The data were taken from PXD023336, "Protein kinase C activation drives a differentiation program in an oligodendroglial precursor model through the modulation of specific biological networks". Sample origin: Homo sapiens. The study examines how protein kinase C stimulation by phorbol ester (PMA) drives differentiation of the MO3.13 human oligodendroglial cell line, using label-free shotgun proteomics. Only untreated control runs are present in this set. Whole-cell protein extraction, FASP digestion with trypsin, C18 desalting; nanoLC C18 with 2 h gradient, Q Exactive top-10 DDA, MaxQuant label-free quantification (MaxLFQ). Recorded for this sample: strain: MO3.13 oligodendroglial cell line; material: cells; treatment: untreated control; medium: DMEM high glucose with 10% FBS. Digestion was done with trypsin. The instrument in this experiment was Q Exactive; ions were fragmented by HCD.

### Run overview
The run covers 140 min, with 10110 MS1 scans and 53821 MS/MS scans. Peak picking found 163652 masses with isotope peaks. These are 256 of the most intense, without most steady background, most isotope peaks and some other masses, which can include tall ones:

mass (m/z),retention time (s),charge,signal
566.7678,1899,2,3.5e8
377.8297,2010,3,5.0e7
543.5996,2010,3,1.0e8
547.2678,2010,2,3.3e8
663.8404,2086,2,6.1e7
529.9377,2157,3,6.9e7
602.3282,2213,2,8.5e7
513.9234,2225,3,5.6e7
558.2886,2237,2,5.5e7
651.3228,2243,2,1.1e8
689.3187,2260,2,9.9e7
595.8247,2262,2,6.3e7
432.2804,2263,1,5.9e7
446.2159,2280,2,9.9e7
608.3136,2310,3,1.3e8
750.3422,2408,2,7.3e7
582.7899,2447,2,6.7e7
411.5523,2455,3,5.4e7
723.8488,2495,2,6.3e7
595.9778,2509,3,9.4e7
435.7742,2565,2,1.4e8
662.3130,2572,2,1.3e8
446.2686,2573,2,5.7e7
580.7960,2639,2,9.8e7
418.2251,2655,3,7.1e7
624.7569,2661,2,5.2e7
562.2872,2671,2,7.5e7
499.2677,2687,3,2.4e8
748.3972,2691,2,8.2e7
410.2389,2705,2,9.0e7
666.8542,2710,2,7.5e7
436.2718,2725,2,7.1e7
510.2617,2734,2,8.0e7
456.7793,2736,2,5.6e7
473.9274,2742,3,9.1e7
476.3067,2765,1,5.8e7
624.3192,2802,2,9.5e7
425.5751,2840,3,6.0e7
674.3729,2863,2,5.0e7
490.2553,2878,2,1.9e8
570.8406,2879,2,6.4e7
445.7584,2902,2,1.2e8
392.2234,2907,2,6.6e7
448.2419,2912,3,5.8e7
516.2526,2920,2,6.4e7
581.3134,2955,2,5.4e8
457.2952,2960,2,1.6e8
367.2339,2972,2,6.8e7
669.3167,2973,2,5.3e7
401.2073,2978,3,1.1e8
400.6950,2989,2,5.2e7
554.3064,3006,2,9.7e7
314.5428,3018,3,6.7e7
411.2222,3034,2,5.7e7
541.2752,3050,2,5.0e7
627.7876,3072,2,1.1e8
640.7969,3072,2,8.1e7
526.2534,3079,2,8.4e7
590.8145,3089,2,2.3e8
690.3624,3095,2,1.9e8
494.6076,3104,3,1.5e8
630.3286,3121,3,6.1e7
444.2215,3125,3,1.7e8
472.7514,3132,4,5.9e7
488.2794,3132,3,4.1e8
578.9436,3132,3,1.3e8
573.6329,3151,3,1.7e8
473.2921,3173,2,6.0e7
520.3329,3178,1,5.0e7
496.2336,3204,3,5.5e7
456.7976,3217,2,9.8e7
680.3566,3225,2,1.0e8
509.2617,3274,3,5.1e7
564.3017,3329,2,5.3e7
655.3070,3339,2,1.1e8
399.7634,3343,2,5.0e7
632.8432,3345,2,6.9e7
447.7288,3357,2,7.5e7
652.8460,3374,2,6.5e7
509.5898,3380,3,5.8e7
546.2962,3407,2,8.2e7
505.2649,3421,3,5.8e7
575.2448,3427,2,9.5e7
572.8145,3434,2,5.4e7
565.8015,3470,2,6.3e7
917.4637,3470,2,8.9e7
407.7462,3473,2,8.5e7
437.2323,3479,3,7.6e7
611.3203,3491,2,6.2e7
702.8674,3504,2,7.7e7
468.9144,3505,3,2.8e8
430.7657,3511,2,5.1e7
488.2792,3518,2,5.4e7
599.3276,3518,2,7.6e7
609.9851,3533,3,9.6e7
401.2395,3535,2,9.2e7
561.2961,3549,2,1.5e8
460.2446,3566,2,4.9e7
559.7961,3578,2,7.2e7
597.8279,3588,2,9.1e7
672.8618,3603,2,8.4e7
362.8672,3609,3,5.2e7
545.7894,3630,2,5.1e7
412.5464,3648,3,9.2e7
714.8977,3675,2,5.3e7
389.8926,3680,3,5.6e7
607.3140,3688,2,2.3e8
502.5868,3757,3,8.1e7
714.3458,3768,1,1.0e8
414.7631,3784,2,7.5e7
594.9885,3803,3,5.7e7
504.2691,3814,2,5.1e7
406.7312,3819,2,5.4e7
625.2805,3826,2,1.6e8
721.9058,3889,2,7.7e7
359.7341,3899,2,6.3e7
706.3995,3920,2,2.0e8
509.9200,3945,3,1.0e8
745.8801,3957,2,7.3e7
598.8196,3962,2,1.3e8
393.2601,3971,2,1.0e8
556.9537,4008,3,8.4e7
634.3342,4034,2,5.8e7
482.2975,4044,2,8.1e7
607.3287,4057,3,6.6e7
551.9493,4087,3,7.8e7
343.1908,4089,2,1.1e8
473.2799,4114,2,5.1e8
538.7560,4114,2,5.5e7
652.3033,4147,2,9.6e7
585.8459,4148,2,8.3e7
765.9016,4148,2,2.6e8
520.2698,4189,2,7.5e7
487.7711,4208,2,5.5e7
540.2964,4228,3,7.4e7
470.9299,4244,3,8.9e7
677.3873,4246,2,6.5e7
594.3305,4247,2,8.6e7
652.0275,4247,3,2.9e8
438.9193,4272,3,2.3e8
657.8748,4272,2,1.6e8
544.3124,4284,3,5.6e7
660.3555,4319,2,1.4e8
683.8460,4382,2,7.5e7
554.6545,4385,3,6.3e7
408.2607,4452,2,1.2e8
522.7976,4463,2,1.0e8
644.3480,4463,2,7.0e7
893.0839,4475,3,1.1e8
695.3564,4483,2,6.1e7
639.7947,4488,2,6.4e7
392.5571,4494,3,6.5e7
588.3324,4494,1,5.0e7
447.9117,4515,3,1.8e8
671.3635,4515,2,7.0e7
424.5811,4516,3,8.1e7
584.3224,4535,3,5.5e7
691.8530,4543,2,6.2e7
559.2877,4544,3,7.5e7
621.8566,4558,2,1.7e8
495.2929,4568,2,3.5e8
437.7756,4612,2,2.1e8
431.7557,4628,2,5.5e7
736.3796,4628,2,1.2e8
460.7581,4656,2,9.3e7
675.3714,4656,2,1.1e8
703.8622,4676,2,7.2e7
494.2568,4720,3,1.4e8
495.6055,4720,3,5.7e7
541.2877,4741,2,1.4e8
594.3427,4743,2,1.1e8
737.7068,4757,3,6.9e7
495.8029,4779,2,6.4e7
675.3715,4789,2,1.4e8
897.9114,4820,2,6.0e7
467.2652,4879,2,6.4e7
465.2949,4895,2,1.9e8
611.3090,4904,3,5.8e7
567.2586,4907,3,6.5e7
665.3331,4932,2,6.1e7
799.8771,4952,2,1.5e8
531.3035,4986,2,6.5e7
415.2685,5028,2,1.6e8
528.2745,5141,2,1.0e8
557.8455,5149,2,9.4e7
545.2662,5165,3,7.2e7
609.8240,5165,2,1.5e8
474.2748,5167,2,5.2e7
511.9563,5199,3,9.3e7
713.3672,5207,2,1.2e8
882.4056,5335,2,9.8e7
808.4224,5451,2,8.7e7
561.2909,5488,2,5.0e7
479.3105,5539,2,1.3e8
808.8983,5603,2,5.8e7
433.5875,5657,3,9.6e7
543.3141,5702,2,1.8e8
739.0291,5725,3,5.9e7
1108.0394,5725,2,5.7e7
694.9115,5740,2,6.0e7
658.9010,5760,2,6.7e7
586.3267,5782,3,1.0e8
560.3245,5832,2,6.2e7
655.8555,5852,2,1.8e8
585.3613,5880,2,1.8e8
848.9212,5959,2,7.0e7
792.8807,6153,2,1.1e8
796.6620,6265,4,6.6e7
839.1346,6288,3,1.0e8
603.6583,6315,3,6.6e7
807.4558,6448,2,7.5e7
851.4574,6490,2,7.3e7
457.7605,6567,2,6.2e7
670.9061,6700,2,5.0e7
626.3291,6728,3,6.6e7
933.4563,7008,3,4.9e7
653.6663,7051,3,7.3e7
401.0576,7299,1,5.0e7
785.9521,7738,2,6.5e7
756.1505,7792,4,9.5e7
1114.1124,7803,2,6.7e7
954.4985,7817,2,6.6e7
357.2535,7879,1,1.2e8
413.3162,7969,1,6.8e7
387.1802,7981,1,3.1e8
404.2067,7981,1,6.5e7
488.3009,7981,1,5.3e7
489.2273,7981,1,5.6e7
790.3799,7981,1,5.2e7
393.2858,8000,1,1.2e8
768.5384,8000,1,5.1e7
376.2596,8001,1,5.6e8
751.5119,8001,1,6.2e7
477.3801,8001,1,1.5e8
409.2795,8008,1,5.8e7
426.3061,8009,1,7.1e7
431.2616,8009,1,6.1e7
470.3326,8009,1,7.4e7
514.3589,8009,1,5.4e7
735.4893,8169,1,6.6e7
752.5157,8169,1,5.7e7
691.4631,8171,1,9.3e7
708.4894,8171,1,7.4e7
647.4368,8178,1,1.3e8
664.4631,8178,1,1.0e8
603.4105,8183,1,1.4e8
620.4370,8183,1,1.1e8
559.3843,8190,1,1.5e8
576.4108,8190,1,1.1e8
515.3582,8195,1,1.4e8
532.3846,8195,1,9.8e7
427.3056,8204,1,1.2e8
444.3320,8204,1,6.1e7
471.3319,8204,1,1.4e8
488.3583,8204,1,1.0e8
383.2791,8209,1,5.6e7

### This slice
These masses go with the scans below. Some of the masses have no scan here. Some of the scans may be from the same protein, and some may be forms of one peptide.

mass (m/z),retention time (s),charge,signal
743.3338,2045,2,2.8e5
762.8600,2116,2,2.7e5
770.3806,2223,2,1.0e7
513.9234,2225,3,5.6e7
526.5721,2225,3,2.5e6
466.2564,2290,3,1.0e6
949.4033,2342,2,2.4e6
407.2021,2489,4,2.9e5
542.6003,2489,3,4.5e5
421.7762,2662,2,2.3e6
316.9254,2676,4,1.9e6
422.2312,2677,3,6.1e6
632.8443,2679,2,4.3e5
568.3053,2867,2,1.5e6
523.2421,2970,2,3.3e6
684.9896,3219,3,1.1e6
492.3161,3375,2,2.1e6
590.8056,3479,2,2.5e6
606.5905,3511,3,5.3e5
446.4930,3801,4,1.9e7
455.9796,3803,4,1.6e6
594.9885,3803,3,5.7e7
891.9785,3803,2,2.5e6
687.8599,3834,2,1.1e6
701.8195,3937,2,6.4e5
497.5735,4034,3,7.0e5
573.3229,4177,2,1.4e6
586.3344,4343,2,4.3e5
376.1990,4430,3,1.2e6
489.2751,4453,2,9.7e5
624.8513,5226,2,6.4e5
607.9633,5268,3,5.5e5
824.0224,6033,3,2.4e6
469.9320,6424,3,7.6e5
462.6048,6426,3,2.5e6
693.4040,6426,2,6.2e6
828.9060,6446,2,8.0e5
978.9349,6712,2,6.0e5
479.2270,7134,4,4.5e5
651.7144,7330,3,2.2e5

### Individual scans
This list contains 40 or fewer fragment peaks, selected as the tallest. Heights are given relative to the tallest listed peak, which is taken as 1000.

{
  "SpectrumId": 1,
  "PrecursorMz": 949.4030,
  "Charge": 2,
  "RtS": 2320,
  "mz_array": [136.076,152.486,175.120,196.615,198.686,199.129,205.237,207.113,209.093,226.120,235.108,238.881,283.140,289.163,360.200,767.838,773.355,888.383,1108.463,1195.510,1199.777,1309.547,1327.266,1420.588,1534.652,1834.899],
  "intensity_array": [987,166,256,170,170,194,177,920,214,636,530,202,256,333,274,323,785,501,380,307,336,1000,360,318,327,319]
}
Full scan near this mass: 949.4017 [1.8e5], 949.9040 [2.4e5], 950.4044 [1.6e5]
Interpreted peaks:
ion	m/z
y1 +R	175.120
y2 +N	289.163
b2 +SF	235.108
a2	207.113
imm(Y)	136.076
Best candidate: SFTC[Carbamidomethyl]DQC[Carbamidomethyl]GKYFSQNR, 60%
Protein: Zinc finger and BTB domain-containing protein 24 (ZBTB24, O43167), if the peptide is right

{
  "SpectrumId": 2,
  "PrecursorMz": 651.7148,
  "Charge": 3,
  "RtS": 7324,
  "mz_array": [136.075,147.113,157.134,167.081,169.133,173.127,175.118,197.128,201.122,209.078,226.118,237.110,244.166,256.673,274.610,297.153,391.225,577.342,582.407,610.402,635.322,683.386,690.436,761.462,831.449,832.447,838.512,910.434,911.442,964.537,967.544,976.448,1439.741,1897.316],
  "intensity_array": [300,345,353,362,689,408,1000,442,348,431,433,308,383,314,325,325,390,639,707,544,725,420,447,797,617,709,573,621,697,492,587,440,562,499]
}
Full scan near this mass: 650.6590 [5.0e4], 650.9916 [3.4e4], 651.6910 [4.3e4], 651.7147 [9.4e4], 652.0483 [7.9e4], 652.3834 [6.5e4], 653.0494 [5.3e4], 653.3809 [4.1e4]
Interpreted peaks:
ion	m/z
y1 +R	175.118
y5	577.342
y7 +AL	761.462
b5	610.402
b7 +VE	838.512
b8 +E	967.544
a5	582.407
int PQA	297.153
Best candidate: RLLQVVEEPQALAAFLR, 90%
Protein: Glutamate-rich WD repeat-containing protein 1 (GRWD1, Q9BQ67)

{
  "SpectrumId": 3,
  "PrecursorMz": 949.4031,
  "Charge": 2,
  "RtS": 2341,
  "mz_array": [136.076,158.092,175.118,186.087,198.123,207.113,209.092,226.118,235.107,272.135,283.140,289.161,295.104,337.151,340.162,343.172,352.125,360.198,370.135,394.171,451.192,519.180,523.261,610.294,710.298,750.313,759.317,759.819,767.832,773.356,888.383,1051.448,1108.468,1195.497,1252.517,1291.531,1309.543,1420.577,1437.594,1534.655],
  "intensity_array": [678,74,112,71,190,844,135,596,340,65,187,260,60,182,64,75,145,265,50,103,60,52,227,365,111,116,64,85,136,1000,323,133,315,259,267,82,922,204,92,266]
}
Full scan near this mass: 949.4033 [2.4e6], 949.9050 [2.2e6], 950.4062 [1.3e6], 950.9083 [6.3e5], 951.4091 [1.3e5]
Interpreted peaks:
ion	m/z
y1 +R	175.118
y2 +N	289.161
b2 +SF	235.107
y1-NH3	158.092
y2-NH3	272.135
a2	207.113
imm(Y)	136.076
Best candidate: SFTC[Carbamidomethyl]DQC[Carbamidomethyl]GKYFSQNR, 60%
Protein: Zinc finger and BTB domain-containing protein 24 (ZBTB24, O43167), if the peptide is right

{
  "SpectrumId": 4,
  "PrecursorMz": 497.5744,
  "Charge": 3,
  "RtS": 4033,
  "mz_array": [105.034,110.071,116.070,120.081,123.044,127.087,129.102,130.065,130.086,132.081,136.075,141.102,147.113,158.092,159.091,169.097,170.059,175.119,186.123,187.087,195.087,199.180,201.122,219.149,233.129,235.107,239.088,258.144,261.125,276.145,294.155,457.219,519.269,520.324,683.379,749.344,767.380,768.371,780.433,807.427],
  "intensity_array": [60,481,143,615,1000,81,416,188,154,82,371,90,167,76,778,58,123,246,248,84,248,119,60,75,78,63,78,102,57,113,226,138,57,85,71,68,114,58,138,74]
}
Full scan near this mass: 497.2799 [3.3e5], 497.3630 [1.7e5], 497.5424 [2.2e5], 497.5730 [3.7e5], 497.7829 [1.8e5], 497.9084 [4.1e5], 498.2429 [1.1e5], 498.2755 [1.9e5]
Interpreted peaks:
ion	m/z
y1 +K	147.113
y6	749.344
b2 +HG	195.087
b3 +V	294.155
b4 +Y	457.219
y1-H2O	129.102
y1-NH3	130.086
y2-H2O	258.144
b3-H2O	276.145
imm(H)	110.071
imm(Y)	136.075
imm(W)	159.091
Best candidate: HGVYVWGETWEK, 90%
Protein: Methylthioribulose-1-phosphate dehydratase (APIP, Q96GX9)

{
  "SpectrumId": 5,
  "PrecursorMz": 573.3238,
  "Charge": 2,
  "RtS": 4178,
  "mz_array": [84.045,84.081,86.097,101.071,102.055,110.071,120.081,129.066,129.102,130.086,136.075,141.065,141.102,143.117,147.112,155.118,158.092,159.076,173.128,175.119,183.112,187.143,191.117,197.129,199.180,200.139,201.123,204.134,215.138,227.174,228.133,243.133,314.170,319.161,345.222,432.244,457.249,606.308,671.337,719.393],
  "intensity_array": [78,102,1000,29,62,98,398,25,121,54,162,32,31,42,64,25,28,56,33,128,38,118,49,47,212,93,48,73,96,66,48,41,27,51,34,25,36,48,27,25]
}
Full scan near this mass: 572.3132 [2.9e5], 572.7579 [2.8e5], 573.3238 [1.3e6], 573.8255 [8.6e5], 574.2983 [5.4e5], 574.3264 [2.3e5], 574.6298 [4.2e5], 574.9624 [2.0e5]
Interpreted peaks:
ion	m/z
y1 +K	147.112
y2 +G	204.134
y3 +D	319.161
y4 +L	432.244
y6 +SS	606.308
y7 +I	719.393
b2 +LL	227.174
y1-H2O	129.102
y1-NH3	130.086
a2	199.180
int IS-CO	173.128
int IS-H2O	183.112
int IS	201.123
int LE-CO	215.138
int LE	243.133
int LEA	314.170
imm(E-H2O)	84.045
imm(K-NH3)	84.081
imm(L/I)	86.097
imm(E)	102.055
Best candidate: LLEAISSLDGK, 99%
Protein: U3 small nucleolar RNA-associated protein 14 homolog A (UTP14A, Q9BVJ6)

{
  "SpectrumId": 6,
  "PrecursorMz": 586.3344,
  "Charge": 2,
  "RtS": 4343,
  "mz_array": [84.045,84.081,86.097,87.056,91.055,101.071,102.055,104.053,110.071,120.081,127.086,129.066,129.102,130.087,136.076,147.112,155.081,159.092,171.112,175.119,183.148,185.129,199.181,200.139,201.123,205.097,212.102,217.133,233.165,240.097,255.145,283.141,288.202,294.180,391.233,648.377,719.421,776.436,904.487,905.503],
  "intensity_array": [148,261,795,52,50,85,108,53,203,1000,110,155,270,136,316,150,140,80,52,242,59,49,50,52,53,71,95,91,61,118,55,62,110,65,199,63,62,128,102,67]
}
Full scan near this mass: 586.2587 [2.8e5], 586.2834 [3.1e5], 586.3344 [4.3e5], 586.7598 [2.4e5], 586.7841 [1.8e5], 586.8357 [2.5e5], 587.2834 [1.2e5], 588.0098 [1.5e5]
Interpreted peaks:
ion	m/z
y1 +R	175.119
y2 +L	288.202
y6	648.377
y7 +A	719.421
y8 +G	776.436
y10 +GA	904.487
b2 +LG	171.112
int GA-CO	101.071
int GP-CO	127.086
int GA	129.066
int GP	155.081
int GF	205.097
int GPG	212.102
int GPGA	283.141
imm(L/I)	86.097
imm(F)	120.081
Best candidate: LGPGAGAGFGVLR, 99%
Protein: PHD finger protein 23 (PHF23, Q9BUL5)

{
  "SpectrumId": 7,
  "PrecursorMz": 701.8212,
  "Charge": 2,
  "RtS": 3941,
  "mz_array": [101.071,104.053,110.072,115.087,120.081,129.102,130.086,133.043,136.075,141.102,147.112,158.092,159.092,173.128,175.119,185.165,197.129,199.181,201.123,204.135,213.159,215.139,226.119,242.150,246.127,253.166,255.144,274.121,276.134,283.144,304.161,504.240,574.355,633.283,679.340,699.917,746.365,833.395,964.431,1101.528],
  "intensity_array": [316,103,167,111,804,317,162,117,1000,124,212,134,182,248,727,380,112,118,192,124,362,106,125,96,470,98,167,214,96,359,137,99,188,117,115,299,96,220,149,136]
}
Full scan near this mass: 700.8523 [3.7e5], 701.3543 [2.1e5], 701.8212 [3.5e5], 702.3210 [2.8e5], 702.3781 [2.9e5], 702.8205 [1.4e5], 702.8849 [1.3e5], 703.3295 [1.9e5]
Interpreted peaks:
ion	m/z
y1 +R	175.119
y2 +E	304.161
y4 +AE	504.240
y5 +E	633.283
y6 +L	746.365
y7 +S	833.395
y8 +M	964.431
y1-NH3	158.092
a2	283.144
int SL-CO	173.128
int SL	201.123
int FQ	276.134
imm(Q)	101.071
imm(M)	104.053
imm(F)	120.081
imm(Y)	136.075
Best candidate: YFQMSLEAEER, 99%
Protein: Laminin subunit beta-1 (LAMB1, P07942)

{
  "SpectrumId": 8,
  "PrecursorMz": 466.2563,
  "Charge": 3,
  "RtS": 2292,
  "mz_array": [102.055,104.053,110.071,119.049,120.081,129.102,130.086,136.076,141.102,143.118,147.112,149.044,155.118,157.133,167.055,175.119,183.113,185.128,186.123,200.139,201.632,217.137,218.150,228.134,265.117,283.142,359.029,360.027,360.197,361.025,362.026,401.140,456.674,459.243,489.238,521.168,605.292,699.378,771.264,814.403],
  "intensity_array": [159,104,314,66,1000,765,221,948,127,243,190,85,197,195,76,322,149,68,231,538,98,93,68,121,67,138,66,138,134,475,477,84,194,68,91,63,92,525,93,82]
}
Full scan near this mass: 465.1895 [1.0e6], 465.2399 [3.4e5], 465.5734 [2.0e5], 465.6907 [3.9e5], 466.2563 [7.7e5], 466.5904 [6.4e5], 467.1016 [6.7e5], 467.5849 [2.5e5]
Interpreted peaks:
ion	m/z
y1 +R	175.119
y3 +GQ	360.197
y4 +E	489.238
y6 +PL	699.378
y7 +D	814.403
b2 +NI	228.134
a2	200.139
imm(E)	102.055
Best candidate: NIAVGKDPLEGQR, 99%
Protein: AH receptor-interacting protein (AIP, O00170)

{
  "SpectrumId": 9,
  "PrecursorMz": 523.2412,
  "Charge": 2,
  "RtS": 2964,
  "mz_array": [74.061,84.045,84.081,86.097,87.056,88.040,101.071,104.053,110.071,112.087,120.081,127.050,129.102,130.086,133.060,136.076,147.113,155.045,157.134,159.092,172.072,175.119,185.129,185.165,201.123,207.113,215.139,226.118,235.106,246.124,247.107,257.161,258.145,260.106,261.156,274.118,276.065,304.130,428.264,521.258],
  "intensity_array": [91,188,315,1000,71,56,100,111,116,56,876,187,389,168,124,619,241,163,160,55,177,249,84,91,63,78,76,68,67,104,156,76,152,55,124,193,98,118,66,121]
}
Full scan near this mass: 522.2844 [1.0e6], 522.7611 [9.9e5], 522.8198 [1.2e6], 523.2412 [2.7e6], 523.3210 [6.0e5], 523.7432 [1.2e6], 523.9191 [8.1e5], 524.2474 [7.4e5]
Interpreted peaks:
ion	m/z
y1 +K	147.113
b2 +GN	172.072
y1-H2O	129.102
y1-NH3	130.086
y2-H2O	257.161
y2-NH3	258.145
b2-NH3	155.045
imm(Q-NH3)	84.045
imm(K-NH3)	84.081
imm(N)	87.056
imm(Q)	101.071
imm(M)	104.053
imm(F)	120.081
Best candidate: GNFSSFMQK, 85%; else GNFSAFM[Oxidation]QK, 5%
Protein: Glutamine--fructose-6-phosphate aminotransferase [isomerizing] 1 (GFPT1, Q06210)

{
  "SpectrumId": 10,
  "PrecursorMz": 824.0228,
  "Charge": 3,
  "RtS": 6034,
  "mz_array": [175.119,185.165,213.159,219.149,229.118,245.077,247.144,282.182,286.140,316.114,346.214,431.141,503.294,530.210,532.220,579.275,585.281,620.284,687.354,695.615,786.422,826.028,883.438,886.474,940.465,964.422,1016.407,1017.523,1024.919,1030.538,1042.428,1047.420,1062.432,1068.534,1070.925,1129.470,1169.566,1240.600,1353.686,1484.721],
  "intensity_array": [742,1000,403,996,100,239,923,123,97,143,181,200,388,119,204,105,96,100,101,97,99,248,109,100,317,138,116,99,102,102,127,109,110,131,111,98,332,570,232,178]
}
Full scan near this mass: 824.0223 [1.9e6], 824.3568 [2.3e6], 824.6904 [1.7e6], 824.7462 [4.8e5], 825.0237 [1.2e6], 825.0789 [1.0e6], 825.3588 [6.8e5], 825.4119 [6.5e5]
Interpreted peaks: nothing assigned
Best candidate: unassigned

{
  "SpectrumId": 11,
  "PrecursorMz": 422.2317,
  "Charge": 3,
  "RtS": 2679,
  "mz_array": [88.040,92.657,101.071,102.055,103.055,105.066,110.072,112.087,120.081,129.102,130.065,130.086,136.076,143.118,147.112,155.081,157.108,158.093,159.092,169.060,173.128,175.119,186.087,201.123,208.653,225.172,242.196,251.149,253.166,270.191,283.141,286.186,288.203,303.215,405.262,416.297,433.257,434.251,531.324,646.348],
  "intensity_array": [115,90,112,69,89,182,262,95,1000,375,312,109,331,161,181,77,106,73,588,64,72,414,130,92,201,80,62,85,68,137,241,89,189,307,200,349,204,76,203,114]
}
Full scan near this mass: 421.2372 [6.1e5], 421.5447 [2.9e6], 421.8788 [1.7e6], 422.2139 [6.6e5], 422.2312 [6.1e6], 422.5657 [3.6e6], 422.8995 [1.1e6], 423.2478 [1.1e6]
Interpreted peaks:
ion	m/z
y1 +R	175.119
y2 +K	303.215
y3 +L	416.297
y3²⁺	208.653
y4 +D	531.324
y5 +D	646.348
b2 +RL	270.191
b3 +Y	433.257
y1-H2O	157.108
y1-NH3	158.093
y2-NH3	286.186
b2-NH3	253.166
a2	242.196
a3	405.262
imm(D)	88.040
imm(R-NH3)	112.087
imm(Y)	136.076
imm(W)	159.092
Best candidate: RLYWDDLKR, 99%
Protein: Transferrin receptor protein 1 (TFRC, P02786)

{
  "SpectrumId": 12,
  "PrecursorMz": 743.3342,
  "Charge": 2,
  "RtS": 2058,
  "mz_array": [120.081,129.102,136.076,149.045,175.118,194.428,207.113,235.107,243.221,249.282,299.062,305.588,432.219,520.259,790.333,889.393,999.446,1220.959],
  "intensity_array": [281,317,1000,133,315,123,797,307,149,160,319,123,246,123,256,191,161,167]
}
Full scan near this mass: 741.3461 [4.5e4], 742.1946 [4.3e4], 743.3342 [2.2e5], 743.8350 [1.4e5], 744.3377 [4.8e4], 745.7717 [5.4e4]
Interpreted peaks:
ion	m/z
y1 +R	175.118
y3 +QE	432.219
y6 +END	790.333
y7 +V	889.393
b2 +YA	235.107
y8-H2O	999.446
a2	207.113
imm(F)	120.081
imm(Y)	136.076
Best candidate: YASFQVENDQER, 90%
Protein: Protein transport protein Sec24C (SEC24C, P53992)

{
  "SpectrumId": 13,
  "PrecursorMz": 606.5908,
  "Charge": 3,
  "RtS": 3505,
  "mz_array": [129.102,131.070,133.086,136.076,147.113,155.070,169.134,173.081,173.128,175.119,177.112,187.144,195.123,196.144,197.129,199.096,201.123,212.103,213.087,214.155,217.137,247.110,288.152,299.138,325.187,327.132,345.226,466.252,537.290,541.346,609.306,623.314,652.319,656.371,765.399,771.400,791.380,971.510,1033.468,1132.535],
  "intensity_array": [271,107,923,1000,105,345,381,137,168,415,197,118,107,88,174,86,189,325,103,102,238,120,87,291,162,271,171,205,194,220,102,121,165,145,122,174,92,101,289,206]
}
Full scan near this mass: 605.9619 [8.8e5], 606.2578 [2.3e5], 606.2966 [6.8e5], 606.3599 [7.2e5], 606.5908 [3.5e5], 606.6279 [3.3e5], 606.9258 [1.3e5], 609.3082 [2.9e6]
Interpreted peaks:
ion	m/z
y1 +K	147.113
b2 +[Gln->pyro-Glu]-QT	213.087
y1-H2O	129.102
imm(Y)	136.076
Best candidate: [Gln->pyro-Glu]-QTQGYC[Carbamidomethyl]AEHPEGGIC[Carbamidomethyl]K, 60%
Protein: P2X purinoceptor 1 (P2RX1, P51575), if the peptide is right
Apparently also in the isolation window: IMDPNIVGSEHYDVAR, 3+, precursor 605.96. Ions: y1 175.119, y3 345.226, y5 623.314, y9 1033.468, y10 1132.535

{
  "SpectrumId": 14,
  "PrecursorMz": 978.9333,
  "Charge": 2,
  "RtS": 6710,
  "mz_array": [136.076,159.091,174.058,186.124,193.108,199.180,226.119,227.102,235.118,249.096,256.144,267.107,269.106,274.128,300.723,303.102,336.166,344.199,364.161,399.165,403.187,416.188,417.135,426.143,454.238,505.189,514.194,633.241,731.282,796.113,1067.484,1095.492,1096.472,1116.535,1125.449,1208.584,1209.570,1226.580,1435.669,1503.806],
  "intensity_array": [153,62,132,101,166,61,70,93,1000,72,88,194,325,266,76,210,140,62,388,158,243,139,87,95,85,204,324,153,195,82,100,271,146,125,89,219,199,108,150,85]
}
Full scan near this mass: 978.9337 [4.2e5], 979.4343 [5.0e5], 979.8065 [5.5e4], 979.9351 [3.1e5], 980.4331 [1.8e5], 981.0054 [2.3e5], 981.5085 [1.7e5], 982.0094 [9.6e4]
Interpreted peaks:
ion	m/z
y4	505.189
y6 +PE	731.282
b2 +HP	235.118
b10	1226.580
b3-H2O	403.187
b5-H2O	633.241
b9-H2O	1095.492
b10-H2O	1208.584
int PEH	364.161
int PWD	399.165
int PWDD	514.194
imm(Y)	136.076
imm(W)	159.091
Best candidate: HPWDDISYVLPEHMSM, 60%
Protein: ATP-citrate synthase (ACLY, P53396), if the peptide is right

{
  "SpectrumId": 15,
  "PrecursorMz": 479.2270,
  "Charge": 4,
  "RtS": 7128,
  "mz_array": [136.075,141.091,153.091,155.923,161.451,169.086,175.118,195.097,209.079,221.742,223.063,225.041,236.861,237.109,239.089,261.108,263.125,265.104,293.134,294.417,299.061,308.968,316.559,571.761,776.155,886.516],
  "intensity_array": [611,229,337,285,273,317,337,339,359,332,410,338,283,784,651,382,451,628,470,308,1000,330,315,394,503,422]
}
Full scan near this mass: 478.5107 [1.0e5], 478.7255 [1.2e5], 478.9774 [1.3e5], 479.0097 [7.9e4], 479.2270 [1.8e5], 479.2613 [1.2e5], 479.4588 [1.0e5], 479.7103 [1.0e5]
Interpreted peaks: nothing assigned
Best candidate: unassigned

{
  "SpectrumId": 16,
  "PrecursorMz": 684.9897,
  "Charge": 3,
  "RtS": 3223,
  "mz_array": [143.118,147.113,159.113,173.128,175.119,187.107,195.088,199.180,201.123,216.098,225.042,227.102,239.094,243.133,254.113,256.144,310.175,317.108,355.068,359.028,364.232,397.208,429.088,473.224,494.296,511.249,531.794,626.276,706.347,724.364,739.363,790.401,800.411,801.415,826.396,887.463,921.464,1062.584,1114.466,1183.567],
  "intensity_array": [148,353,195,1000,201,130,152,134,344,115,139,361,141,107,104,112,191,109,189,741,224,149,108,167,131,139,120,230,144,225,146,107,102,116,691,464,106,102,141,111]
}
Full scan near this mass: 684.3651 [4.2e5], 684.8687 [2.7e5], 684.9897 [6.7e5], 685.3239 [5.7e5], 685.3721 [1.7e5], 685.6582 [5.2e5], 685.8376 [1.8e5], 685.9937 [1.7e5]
Interpreted peaks:
ion	m/z
y1 +K	147.113
y2 +Y	310.175
y3 +S	397.208
y4 +N	511.249
y5 +D	626.276
y6 +L	739.363
y7 +S	826.396
b3 +IIH	364.232
b7	724.364
b11	1114.466
y8-H2O	921.464
b7-H2O	706.347
a2	199.180
int DNS	317.108
Best candidate: IIHGSESMDSGISLDNSYK, 99%
Protein: Caspase-3 (CASP3, P42574)

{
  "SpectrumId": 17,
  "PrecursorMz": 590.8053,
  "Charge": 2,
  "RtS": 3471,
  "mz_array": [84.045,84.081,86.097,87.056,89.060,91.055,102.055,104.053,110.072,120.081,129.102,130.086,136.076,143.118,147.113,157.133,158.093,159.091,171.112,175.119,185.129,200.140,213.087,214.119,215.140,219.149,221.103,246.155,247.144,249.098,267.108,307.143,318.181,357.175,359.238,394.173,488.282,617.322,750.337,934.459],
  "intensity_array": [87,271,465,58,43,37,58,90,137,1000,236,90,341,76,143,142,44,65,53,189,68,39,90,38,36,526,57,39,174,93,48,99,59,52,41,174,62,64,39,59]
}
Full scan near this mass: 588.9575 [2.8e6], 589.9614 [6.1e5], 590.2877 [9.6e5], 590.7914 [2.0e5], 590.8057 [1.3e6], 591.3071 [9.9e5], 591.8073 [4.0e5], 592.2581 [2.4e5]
Interpreted peaks:
ion	m/z
y1 +K	147.113
y2 +C[Carbamidomethyl]	307.143
y3 +S	394.173
y6 +ENI	750.337
y8 +AL	934.459
b2 +FV	247.144
b3 +A	318.181
y1-H2O	129.102
y1-NH3	130.086
a2	219.149
int VA-CO	143.118
int AL-CO	157.133
int VA	171.112
int AL	185.129
int LEN	357.175
imm(E-H2O)	84.045
imm(K-NH3)	84.081
imm(L/I)	86.097
imm(N)	87.056
imm(E)	102.055
imm(F)	120.081
Best candidate: FVALENISC[Carbamidomethyl]K, 99%
Protein: Nuclear protein localization protein 4 homolog (NPLOC4, Q8TAT6)

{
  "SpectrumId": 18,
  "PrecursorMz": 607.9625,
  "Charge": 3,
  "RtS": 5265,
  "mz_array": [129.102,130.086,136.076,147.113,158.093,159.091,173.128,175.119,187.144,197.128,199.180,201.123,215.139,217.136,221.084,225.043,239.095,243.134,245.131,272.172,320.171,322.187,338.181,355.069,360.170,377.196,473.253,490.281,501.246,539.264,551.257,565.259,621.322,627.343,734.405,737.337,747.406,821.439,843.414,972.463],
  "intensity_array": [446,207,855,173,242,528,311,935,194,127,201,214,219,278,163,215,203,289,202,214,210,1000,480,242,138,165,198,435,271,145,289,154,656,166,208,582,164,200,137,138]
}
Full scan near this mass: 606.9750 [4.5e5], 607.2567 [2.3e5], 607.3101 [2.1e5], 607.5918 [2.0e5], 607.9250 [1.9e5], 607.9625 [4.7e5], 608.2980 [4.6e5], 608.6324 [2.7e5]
Interpreted peaks:
ion	m/z
y1 +R	175.119
y2 +F	322.187
y4 +ND	551.257
y5 +W	737.337
b6	627.343
b8 +SE	843.414
b9 +E	972.463
y1-NH3	158.093
y5-H2O²⁺	360.170
imm(W)	159.091
Best candidate: KALDQASEEIWNDFR, 99%
Protein: Methionine aminopeptidase 2 (METAP2, P50579)

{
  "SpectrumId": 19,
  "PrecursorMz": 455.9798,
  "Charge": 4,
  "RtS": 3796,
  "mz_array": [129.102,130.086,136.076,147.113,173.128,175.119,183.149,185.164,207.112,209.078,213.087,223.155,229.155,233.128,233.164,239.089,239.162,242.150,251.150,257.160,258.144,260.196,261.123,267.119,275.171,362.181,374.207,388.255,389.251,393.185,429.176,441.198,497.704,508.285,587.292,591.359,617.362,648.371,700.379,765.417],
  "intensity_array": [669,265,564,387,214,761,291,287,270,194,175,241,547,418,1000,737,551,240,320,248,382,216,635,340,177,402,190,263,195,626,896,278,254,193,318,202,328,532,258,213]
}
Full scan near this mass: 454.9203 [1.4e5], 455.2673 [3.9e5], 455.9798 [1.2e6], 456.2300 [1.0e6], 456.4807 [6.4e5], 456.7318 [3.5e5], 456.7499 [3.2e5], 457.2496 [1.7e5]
Interpreted peaks:
ion	m/z
y1 +R	175.119
y3 +TL	389.251
y5 +VE	617.362
b2 +HL	251.150
b7²⁺	429.176
b8²⁺ +H	497.704
a2	223.155
Best candidate: HLEINPDHPIVETLR with a calcium ion in place of two protons (+37.947 Da) (unlocalised), 40%
Protein: Heat shock protein HSP 90-beta (HSP90AB1, P08238), if the peptide is right

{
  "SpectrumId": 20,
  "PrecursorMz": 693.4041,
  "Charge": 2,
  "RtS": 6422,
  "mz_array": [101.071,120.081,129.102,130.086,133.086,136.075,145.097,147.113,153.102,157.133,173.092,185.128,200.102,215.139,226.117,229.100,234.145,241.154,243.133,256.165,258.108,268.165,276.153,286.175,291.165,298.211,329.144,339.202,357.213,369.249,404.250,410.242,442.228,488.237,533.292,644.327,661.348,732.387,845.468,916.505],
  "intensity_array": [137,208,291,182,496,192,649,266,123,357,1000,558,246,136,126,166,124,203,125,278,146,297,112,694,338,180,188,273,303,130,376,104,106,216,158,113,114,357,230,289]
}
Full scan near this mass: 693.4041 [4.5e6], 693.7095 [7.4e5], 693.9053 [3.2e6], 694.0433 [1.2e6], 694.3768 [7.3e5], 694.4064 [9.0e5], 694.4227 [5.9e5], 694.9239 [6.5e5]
Interpreted peaks:
ion	m/z
y1 +K	147.113
y2 +S	234.145
y3 +G	291.165
y4 +L	404.250
y5 +E	533.292
y6 +Q	661.348
y7 +A	732.387
y8 +I	845.468
y9 +A	916.505
b2 +TA	173.092
b3 +L	286.175
b4 +A	357.213
y1-H2O	129.102
y1-NH3	130.086
y6-NH3	644.327
b3-H2O	268.165
b4-H2O	339.202
a2	145.097
int AL-CO	157.133
int AL	185.128
int AQ	200.102
int EL-CO	215.139
int EL	243.133
int ALA	256.165
int QE	258.108
int LAL	298.211
int AQE	329.144
int ALAL	369.249
int IAQE	442.228
imm(Q)	101.071
Best candidate: TALALAIAQELGSK, 99%
Protein: RuvB-like 1 (RUVBL1, Q9Y265)

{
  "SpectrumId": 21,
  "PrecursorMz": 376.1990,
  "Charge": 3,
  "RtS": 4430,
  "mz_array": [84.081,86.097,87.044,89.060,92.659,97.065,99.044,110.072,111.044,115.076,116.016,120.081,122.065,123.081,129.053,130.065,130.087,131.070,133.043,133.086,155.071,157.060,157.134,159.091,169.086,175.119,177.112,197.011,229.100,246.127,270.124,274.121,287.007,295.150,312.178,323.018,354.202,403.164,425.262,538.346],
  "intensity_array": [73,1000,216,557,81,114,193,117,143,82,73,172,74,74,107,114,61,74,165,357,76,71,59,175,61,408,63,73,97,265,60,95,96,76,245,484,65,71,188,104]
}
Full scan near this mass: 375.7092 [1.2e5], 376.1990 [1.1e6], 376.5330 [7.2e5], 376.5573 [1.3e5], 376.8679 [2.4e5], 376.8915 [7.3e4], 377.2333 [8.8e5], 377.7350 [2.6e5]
Interpreted peaks:
ion	m/z
y1 +R	175.119
y2 +H	312.178
y3 +I	425.262
y4 +L	538.346
b2 +C[Carbamidomethyl]L	274.121
b3 +E	403.164
y2-NH3	295.150
y5-NH3²⁺	354.202
a1	133.043
a2	246.127
imm(L/I)	86.097
imm(H)	110.072
imm(W)	159.091
Best candidate: C[Carbamidomethyl]LEWLIHR, 99%
Protein: HEAT repeat-containing protein 1 (HEATR1, Q9H583)

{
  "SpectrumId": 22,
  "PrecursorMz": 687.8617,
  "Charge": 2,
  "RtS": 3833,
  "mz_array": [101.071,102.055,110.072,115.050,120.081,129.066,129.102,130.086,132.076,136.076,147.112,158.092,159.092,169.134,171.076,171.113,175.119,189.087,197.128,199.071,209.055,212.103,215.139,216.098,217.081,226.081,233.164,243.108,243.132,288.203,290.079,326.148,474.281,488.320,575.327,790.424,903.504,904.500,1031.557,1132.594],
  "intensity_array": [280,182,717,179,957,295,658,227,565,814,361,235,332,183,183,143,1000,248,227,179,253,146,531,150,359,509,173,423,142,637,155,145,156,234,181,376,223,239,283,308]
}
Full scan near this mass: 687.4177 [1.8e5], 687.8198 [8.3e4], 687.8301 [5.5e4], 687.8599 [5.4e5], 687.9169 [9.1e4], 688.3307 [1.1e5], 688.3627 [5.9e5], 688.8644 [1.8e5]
Interpreted peaks:
ion	m/z
y1 +R	175.119
y2 +L	288.203
y3 +W	474.281
y4 +T	575.327
y6 +NT	790.424
y7 +L	903.504
y8 +Q	1031.557
b2 +NQ	243.108
y1-NH3	158.092
b2-NH3	226.081
b3-H2O	326.148
imm(Q)	101.071
imm(W)	159.092
y7+i	904.500
Best candidate: NQTQLNTTWLR, 99%
Protein: Pseudouridylate synthase 7 homolog (PUS7, Q96PZ0)

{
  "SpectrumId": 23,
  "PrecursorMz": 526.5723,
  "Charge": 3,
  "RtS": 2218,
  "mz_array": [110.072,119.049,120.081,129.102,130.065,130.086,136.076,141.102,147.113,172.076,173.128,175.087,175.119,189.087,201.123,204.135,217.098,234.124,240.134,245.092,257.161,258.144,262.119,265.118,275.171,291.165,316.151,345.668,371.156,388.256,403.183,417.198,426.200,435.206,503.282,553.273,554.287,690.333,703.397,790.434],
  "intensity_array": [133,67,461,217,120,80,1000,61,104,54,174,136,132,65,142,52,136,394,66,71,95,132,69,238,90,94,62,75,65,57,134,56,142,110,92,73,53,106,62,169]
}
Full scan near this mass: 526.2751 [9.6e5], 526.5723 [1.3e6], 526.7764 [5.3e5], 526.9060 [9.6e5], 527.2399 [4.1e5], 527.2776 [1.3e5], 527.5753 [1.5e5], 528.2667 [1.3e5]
Interpreted peaks:
ion	m/z
y1 +K	147.113
y2 +G	204.135
y3 +S	291.165
y8²⁺	435.206
y1-H2O	129.102
y1-NH3	130.086
y8-H2O²⁺	426.200
a2	265.118
int SLTD	417.198
imm(Y)	136.076
Best candidate: YESLTDPSKLDSGK, carrying a calcium ion in place of two protons (+37.947 Da) at an undetermined site, 40%
Protein: Heat shock protein HSP 90-beta (HSP90AB1, P08238) (or a close relative), if the peptide is right

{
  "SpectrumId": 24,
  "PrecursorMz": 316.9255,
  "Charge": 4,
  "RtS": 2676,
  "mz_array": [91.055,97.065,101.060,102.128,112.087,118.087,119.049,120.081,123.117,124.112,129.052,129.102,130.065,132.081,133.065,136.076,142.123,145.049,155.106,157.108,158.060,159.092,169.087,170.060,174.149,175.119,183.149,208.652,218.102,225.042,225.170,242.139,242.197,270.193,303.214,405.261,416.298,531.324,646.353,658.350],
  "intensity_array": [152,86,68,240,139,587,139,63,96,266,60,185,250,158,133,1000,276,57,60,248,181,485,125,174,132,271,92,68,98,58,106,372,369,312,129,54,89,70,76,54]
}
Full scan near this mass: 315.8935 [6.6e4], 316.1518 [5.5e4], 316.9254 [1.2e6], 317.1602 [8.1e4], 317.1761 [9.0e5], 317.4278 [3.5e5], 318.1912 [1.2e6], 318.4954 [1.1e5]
Same neutral mass as scan 11, at another charge and at about the same time. The peaks in common include that scan's b2, y1, y2, y3, y3²⁺, y4 and y5.
Interpreted peaks:
ion	m/z
y1 +R	175.119
y2 +K	303.214
y3 +L	416.298
y3²⁺	208.652
y4 +D	531.324
y5 +D	646.353
b2 +RL	270.193
y1-H2O	157.108
a2	242.197
a3	405.261
imm(R-NH3)	112.087
imm(Y)	136.076
imm(W)	159.092
Best candidate: RLYWDDLKR, 99%
Protein: Transferrin receptor protein 1 (TFRC, P02786)

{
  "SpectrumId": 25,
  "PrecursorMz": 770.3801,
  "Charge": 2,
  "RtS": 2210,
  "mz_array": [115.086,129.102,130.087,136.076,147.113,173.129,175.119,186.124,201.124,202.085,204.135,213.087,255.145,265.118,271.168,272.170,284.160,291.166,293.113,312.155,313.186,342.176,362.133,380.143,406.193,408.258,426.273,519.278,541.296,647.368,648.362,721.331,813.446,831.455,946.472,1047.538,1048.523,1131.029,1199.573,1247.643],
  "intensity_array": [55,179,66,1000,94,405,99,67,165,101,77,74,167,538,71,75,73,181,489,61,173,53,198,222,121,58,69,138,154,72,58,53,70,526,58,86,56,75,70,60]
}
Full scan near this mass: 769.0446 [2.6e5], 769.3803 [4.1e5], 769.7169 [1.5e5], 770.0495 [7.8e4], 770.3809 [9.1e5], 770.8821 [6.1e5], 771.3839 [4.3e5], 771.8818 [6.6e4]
Interpreted peaks:
ion	m/z
y1 +K	147.113
y2 +G	204.135
y3 +S	291.166
y4 +D	406.193
y5 +L	519.278
y6 +K	647.368
y8 +PS	831.455
y9 +D	946.472
y10 +T	1047.538
y12 +SL	1247.643
b2 +YE	293.113
b3 +S	380.143
y1-H2O	129.102
y1-NH3	130.087
y2-H2O	186.124
y8-H2O	813.446
b3-H2O	362.133
a2	265.118
int SL-CO	173.129
int SL	201.124
int DP	213.087
int PSK	313.186
int PSKL	426.273
int PSKLD	541.296
imm(Y)	136.076
Best candidate: YESLTDPSKLDSGK, 99%
Protein: Heat shock protein HSP 90-beta (HSP90AB1, P08238) (or a close relative)

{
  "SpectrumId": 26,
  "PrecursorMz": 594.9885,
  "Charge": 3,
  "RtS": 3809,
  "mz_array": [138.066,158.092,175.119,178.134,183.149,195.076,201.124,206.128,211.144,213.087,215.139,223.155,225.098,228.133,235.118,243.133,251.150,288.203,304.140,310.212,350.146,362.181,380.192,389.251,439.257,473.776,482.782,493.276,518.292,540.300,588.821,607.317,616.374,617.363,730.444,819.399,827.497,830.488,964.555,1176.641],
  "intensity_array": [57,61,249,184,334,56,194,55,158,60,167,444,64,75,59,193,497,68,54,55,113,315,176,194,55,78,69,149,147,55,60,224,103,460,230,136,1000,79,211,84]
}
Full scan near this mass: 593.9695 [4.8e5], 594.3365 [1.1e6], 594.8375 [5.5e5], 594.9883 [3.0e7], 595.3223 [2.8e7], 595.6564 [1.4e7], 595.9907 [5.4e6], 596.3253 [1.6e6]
Interpreted peaks:
ion	m/z
y1 +R	175.119
y2 +L	288.203
y3 +T	389.251
y4 +E	518.292
y5 +V	617.363
y6 +I	730.444
y7 +P	827.497
y8 +H	964.555
y8²⁺	482.782
y9²⁺ +D	540.300
y10 +P	1176.641
y10²⁺	588.821
b2 +HL	251.150
b3 +E	380.192
b4 +I	493.276
b5 +N	607.317
b7 +PD	819.399
y1-NH3	158.092
y8-H2O²⁺	473.776
b3-H2O	362.181
a2	223.155
int PI-CO	183.149
int PI	211.144
int PD	213.087
int TL	215.139
int IN	228.133
int HP	235.118
int LE	243.133
int PIV	310.212
int PDH	350.146
int PIVE	439.257
Best candidate: HLEINPDHPIVETLR, 99%
Protein: Heat shock protein HSP 90-beta (HSP90AB1, P08238)

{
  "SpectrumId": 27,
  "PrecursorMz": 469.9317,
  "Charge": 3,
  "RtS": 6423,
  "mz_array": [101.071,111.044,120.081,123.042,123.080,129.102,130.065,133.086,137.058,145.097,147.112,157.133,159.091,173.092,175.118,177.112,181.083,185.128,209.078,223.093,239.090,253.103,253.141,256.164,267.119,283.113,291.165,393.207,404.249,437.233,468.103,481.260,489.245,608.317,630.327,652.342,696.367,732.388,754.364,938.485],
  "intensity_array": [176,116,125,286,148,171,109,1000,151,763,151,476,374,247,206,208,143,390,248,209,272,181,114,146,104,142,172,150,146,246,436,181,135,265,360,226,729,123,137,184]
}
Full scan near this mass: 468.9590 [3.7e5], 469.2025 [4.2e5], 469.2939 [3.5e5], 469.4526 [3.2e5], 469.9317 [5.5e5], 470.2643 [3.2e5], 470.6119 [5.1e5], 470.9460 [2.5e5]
Interpreted peaks:
ion	m/z
y1 +K	147.112
y3 +GS	291.165
y4 +L	404.249
y7 +AQE[Cation:Na]	754.364
y9 +AI	938.485
b2 +TA	173.092
y1-H2O	129.102
a2	145.097
imm(Q)	101.071
Best candidate: TALALAIAQELGSK and a sodium ion in place of a proton (+21.982 Da), position not fixed by the fragments, 40%
Protein: RuvB-like 1 (RUVBL1, Q9Y265), if the peptide is right

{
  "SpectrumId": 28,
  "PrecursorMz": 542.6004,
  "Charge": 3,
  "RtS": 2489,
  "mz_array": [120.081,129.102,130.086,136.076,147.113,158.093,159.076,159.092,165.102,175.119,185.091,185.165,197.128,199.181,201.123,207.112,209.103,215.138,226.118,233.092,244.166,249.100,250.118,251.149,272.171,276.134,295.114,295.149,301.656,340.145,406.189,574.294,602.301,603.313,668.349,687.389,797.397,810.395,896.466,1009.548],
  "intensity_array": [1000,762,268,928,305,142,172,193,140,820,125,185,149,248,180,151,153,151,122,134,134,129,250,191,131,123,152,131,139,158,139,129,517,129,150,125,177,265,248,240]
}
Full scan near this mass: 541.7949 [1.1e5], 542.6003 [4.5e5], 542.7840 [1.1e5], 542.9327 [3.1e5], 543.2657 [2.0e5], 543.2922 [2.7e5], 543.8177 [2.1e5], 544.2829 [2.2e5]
Interpreted peaks:
ion	m/z
y1 +R	175.119
y5	668.349
y6 +E	797.397
y7 +V	896.466
y8 +L	1009.548
y1-NH3	158.093
y4-H2O²⁺	276.134
a2	250.118
int MAH	340.145
imm(Y)	136.076
Best candidate: NYMAHLVEVQHER, 90%
Protein: Integrator complex subunit 1 (INTS1, Q8N201)

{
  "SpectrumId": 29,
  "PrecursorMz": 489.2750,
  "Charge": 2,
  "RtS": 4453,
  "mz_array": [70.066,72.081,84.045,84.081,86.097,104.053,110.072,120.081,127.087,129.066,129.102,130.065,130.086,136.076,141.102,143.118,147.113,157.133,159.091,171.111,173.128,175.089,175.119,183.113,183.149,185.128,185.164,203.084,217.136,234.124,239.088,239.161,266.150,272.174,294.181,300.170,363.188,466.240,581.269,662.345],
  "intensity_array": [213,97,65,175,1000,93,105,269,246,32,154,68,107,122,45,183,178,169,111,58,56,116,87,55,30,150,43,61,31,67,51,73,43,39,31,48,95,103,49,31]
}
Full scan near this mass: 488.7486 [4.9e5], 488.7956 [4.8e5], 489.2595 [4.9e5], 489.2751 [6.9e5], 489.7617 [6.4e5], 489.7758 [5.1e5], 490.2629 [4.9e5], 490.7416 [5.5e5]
Interpreted peaks:
ion	m/z
y1 +R	175.119
y4 +FGS	466.240
y5 +D	581.269
b2 +LA	185.128
a2	157.133
imm(V)	72.081
imm(L/I)	86.097
imm(F)	120.081
Best candidate: LALVDFGSR, 98%
Protein: Glutamyl-tRNA(Gln) amidotransferase subunit C, mitochondrial (GATC, O43716)

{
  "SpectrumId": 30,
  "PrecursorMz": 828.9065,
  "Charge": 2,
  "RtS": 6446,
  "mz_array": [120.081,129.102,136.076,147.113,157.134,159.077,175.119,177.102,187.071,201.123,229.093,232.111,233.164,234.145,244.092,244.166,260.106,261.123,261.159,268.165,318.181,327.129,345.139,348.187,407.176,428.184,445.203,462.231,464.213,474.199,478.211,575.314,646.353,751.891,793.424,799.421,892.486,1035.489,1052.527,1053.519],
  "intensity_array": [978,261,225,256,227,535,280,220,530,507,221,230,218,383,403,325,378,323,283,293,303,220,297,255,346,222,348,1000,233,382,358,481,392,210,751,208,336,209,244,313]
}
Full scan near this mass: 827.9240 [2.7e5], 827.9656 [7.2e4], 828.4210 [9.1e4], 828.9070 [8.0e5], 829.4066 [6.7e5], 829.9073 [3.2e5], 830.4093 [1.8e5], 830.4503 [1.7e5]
Interpreted peaks:
ion	m/z
y1 +K	147.113
y2 +S	234.145
y3 +N	348.187
y4 +N	462.231
y5 +I	575.314
y6 +A	646.353
y7 +F	793.424
y8 +V	892.486
y9 +C[Carbamidomethyl]	1052.527
b2 +TG	159.077
b4 +EG	345.139
y1-H2O	129.102
y4-NH3	445.203
y9-NH3	1035.489
b4-H2O	327.129
b5-H2O	474.199
int GE	187.071
int NN	229.093
int C[Carbamidomethyl]V-CO	232.111
int FL-CO	233.164
int GEG	244.092
int C[Carbamidomethyl]V	260.106
int FL	261.159
int GFL	318.181
int C[Carbamidomethyl]VF	407.176
int GFLC[Carbamidomethyl]	478.211
imm(F)	120.081
Best candidate: TGEGFLC[Carbamidomethyl]VFAINNSK, 99%
Protein: GTPase NRas (NRAS, P01111)

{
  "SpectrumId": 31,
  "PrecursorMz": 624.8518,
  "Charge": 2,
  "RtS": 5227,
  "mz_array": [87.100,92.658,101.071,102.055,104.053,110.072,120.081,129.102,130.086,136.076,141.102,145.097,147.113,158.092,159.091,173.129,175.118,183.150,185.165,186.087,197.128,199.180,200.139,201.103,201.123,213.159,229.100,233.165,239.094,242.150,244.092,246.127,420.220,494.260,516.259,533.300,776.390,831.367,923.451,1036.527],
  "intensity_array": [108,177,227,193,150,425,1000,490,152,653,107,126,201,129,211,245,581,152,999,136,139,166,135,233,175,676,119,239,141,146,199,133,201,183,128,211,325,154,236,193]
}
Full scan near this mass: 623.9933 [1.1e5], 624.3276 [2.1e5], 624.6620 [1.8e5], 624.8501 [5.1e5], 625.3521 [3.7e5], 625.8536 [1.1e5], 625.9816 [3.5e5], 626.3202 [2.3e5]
Interpreted peaks:
ion	m/z
y1 +R	175.118
y4 +SSA	420.220
y5 +L	533.300
y7 +NE	776.390
y8 +F	923.451
y9 +I	1036.527
b2 +LV	213.159
y1-NH3	158.092
a2	185.165
int LS-CO	173.129
int LS	201.123
int NE	244.092
imm(E)	102.055
imm(F)	120.081
Best candidate: LVIFNELSSAR, 99%
Protein: Integrator complex subunit 1 (INTS1, Q8N201)

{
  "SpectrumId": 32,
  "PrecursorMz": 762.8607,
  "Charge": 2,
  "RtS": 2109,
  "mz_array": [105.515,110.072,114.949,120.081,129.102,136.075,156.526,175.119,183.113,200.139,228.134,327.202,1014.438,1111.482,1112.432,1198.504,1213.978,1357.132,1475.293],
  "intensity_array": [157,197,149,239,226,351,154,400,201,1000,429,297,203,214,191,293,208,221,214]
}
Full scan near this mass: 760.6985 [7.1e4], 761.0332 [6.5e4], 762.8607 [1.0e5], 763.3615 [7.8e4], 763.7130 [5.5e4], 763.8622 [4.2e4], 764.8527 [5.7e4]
Interpreted peaks:
ion	m/z
y1 +R	175.119
y8	1014.438
y9 +P	1111.482
y10 +S	1198.504
b2 +NL	228.134
b3 +V	327.202
a2	200.139
imm(Y)	136.075
Best candidate: NLVSPAYC[Carbamidomethyl]TQESR, 90%
Protein: Gamma-taxilin (TXLNG, Q9NUQ3)

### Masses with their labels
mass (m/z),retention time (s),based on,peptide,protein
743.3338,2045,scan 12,YASFQVENDQER,SEC24C
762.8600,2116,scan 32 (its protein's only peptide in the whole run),NLVSPAYC[Carbamidomethyl]TQESR,TXLNG (rests on one peptide)
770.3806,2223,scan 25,YESLTDPSKLDSGK,HSP90AB1 (or a close relative)
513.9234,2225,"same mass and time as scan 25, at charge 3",YESLTDPSKLDSGK,HSP90AB1 (or a close relative)
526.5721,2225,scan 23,YESLTDPSKLDSGK with a calcium ion in place of two protons (+37.947 Da) (unlocalised) (only a guess),"HSP90AB1 (or a close relative), if the peptide is right"
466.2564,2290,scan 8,NIAVGKDPLEGQR,AIP
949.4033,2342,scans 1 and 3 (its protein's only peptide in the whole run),SFTC[Carbamidomethyl]DQC[Carbamidomethyl]GKYFSQNR (uncertain),"ZBTB24, if the peptide is right (rests on one peptide)"
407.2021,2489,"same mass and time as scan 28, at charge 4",NYMAHLVEVQHER,INTS1
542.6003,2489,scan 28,NYMAHLVEVQHER,INTS1
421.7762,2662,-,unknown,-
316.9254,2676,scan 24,RLYWDDLKR,TFRC
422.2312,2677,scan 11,RLYWDDLKR,TFRC
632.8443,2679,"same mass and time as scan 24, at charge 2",RLYWDDLKR,TFRC
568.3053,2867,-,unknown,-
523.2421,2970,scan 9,GNFSSFMQK,GFPT1
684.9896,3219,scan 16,IIHGSESMDSGISLDNSYK,CASP3
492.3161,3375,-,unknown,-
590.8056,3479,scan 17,FVALENISC[Carbamidomethyl]K,NPLOC4
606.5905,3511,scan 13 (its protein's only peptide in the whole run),[Gln->pyro-Glu]-QTQGYC[Carbamidomethyl]AEHPEGGIC[Carbamidomethyl]K (uncertain),"P2RX1, if the peptide is right (rests on one peptide)"
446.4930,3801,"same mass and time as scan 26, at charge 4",HLEINPDHPIVETLR,HSP90AB1
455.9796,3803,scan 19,HLEINPDHPIVETLR with a calcium ion in place of two protons (+37.947 Da) (unlocalised) (only a guess),"HSP90AB1, if the peptide is right"
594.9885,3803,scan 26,HLEINPDHPIVETLR,HSP90AB1
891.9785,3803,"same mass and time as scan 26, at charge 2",HLEINPDHPIVETLR,HSP90AB1
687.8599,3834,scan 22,NQTQLNTTWLR,PUS7
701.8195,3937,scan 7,YFQMSLEAEER,LAMB1
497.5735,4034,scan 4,HGVYVWGETWEK,APIP
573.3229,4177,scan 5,LLEAISSLDGK,UTP14A
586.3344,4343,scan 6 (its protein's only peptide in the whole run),LGPGAGAGFGVLR,PHF23 (rests on one peptide)
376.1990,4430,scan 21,C[Carbamidomethyl]LEWLIHR,HEATR1
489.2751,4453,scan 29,LALVDFGSR,GATC
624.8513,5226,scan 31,LVIFNELSSAR,INTS1
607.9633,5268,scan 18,KALDQASEEIWNDFR,METAP2
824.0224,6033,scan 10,unknown,-
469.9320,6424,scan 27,"TALALAIAQELGSK and a sodium ion in place of a proton (+21.982 Da), position not fixed by the fragments (only a guess)","RUVBL1, if the peptide is right"
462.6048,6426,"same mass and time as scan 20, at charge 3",TALALAIAQELGSK,RUVBL1
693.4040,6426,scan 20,TALALAIAQELGSK,RUVBL1
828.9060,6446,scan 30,TGEGFLC[Carbamidomethyl]VFAINNSK,NRAS
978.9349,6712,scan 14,HPWDDISYVLPEHMSM (uncertain),"ACLY, if the peptide is right"
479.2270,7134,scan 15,unknown,-
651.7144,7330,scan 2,RLLQVVEEPQALAAFLR,GRWD1

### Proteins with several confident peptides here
- Scans 25 and 26: 2 peptides of Heat shock protein HSP 90-beta (HSP90AB1, P08238). These scans cover residues 56-69 and 625-639 of its 724 residues. 1 of the peptides could also come from a close relative. Scans 19 and 23 may belong here too.
- Scans 28 and 31: 2 peptides of Integrator complex subunit 1 (INTS1, Q8N201). These scans cover residues 444-454 and 1284-1296 of its 2190 residues.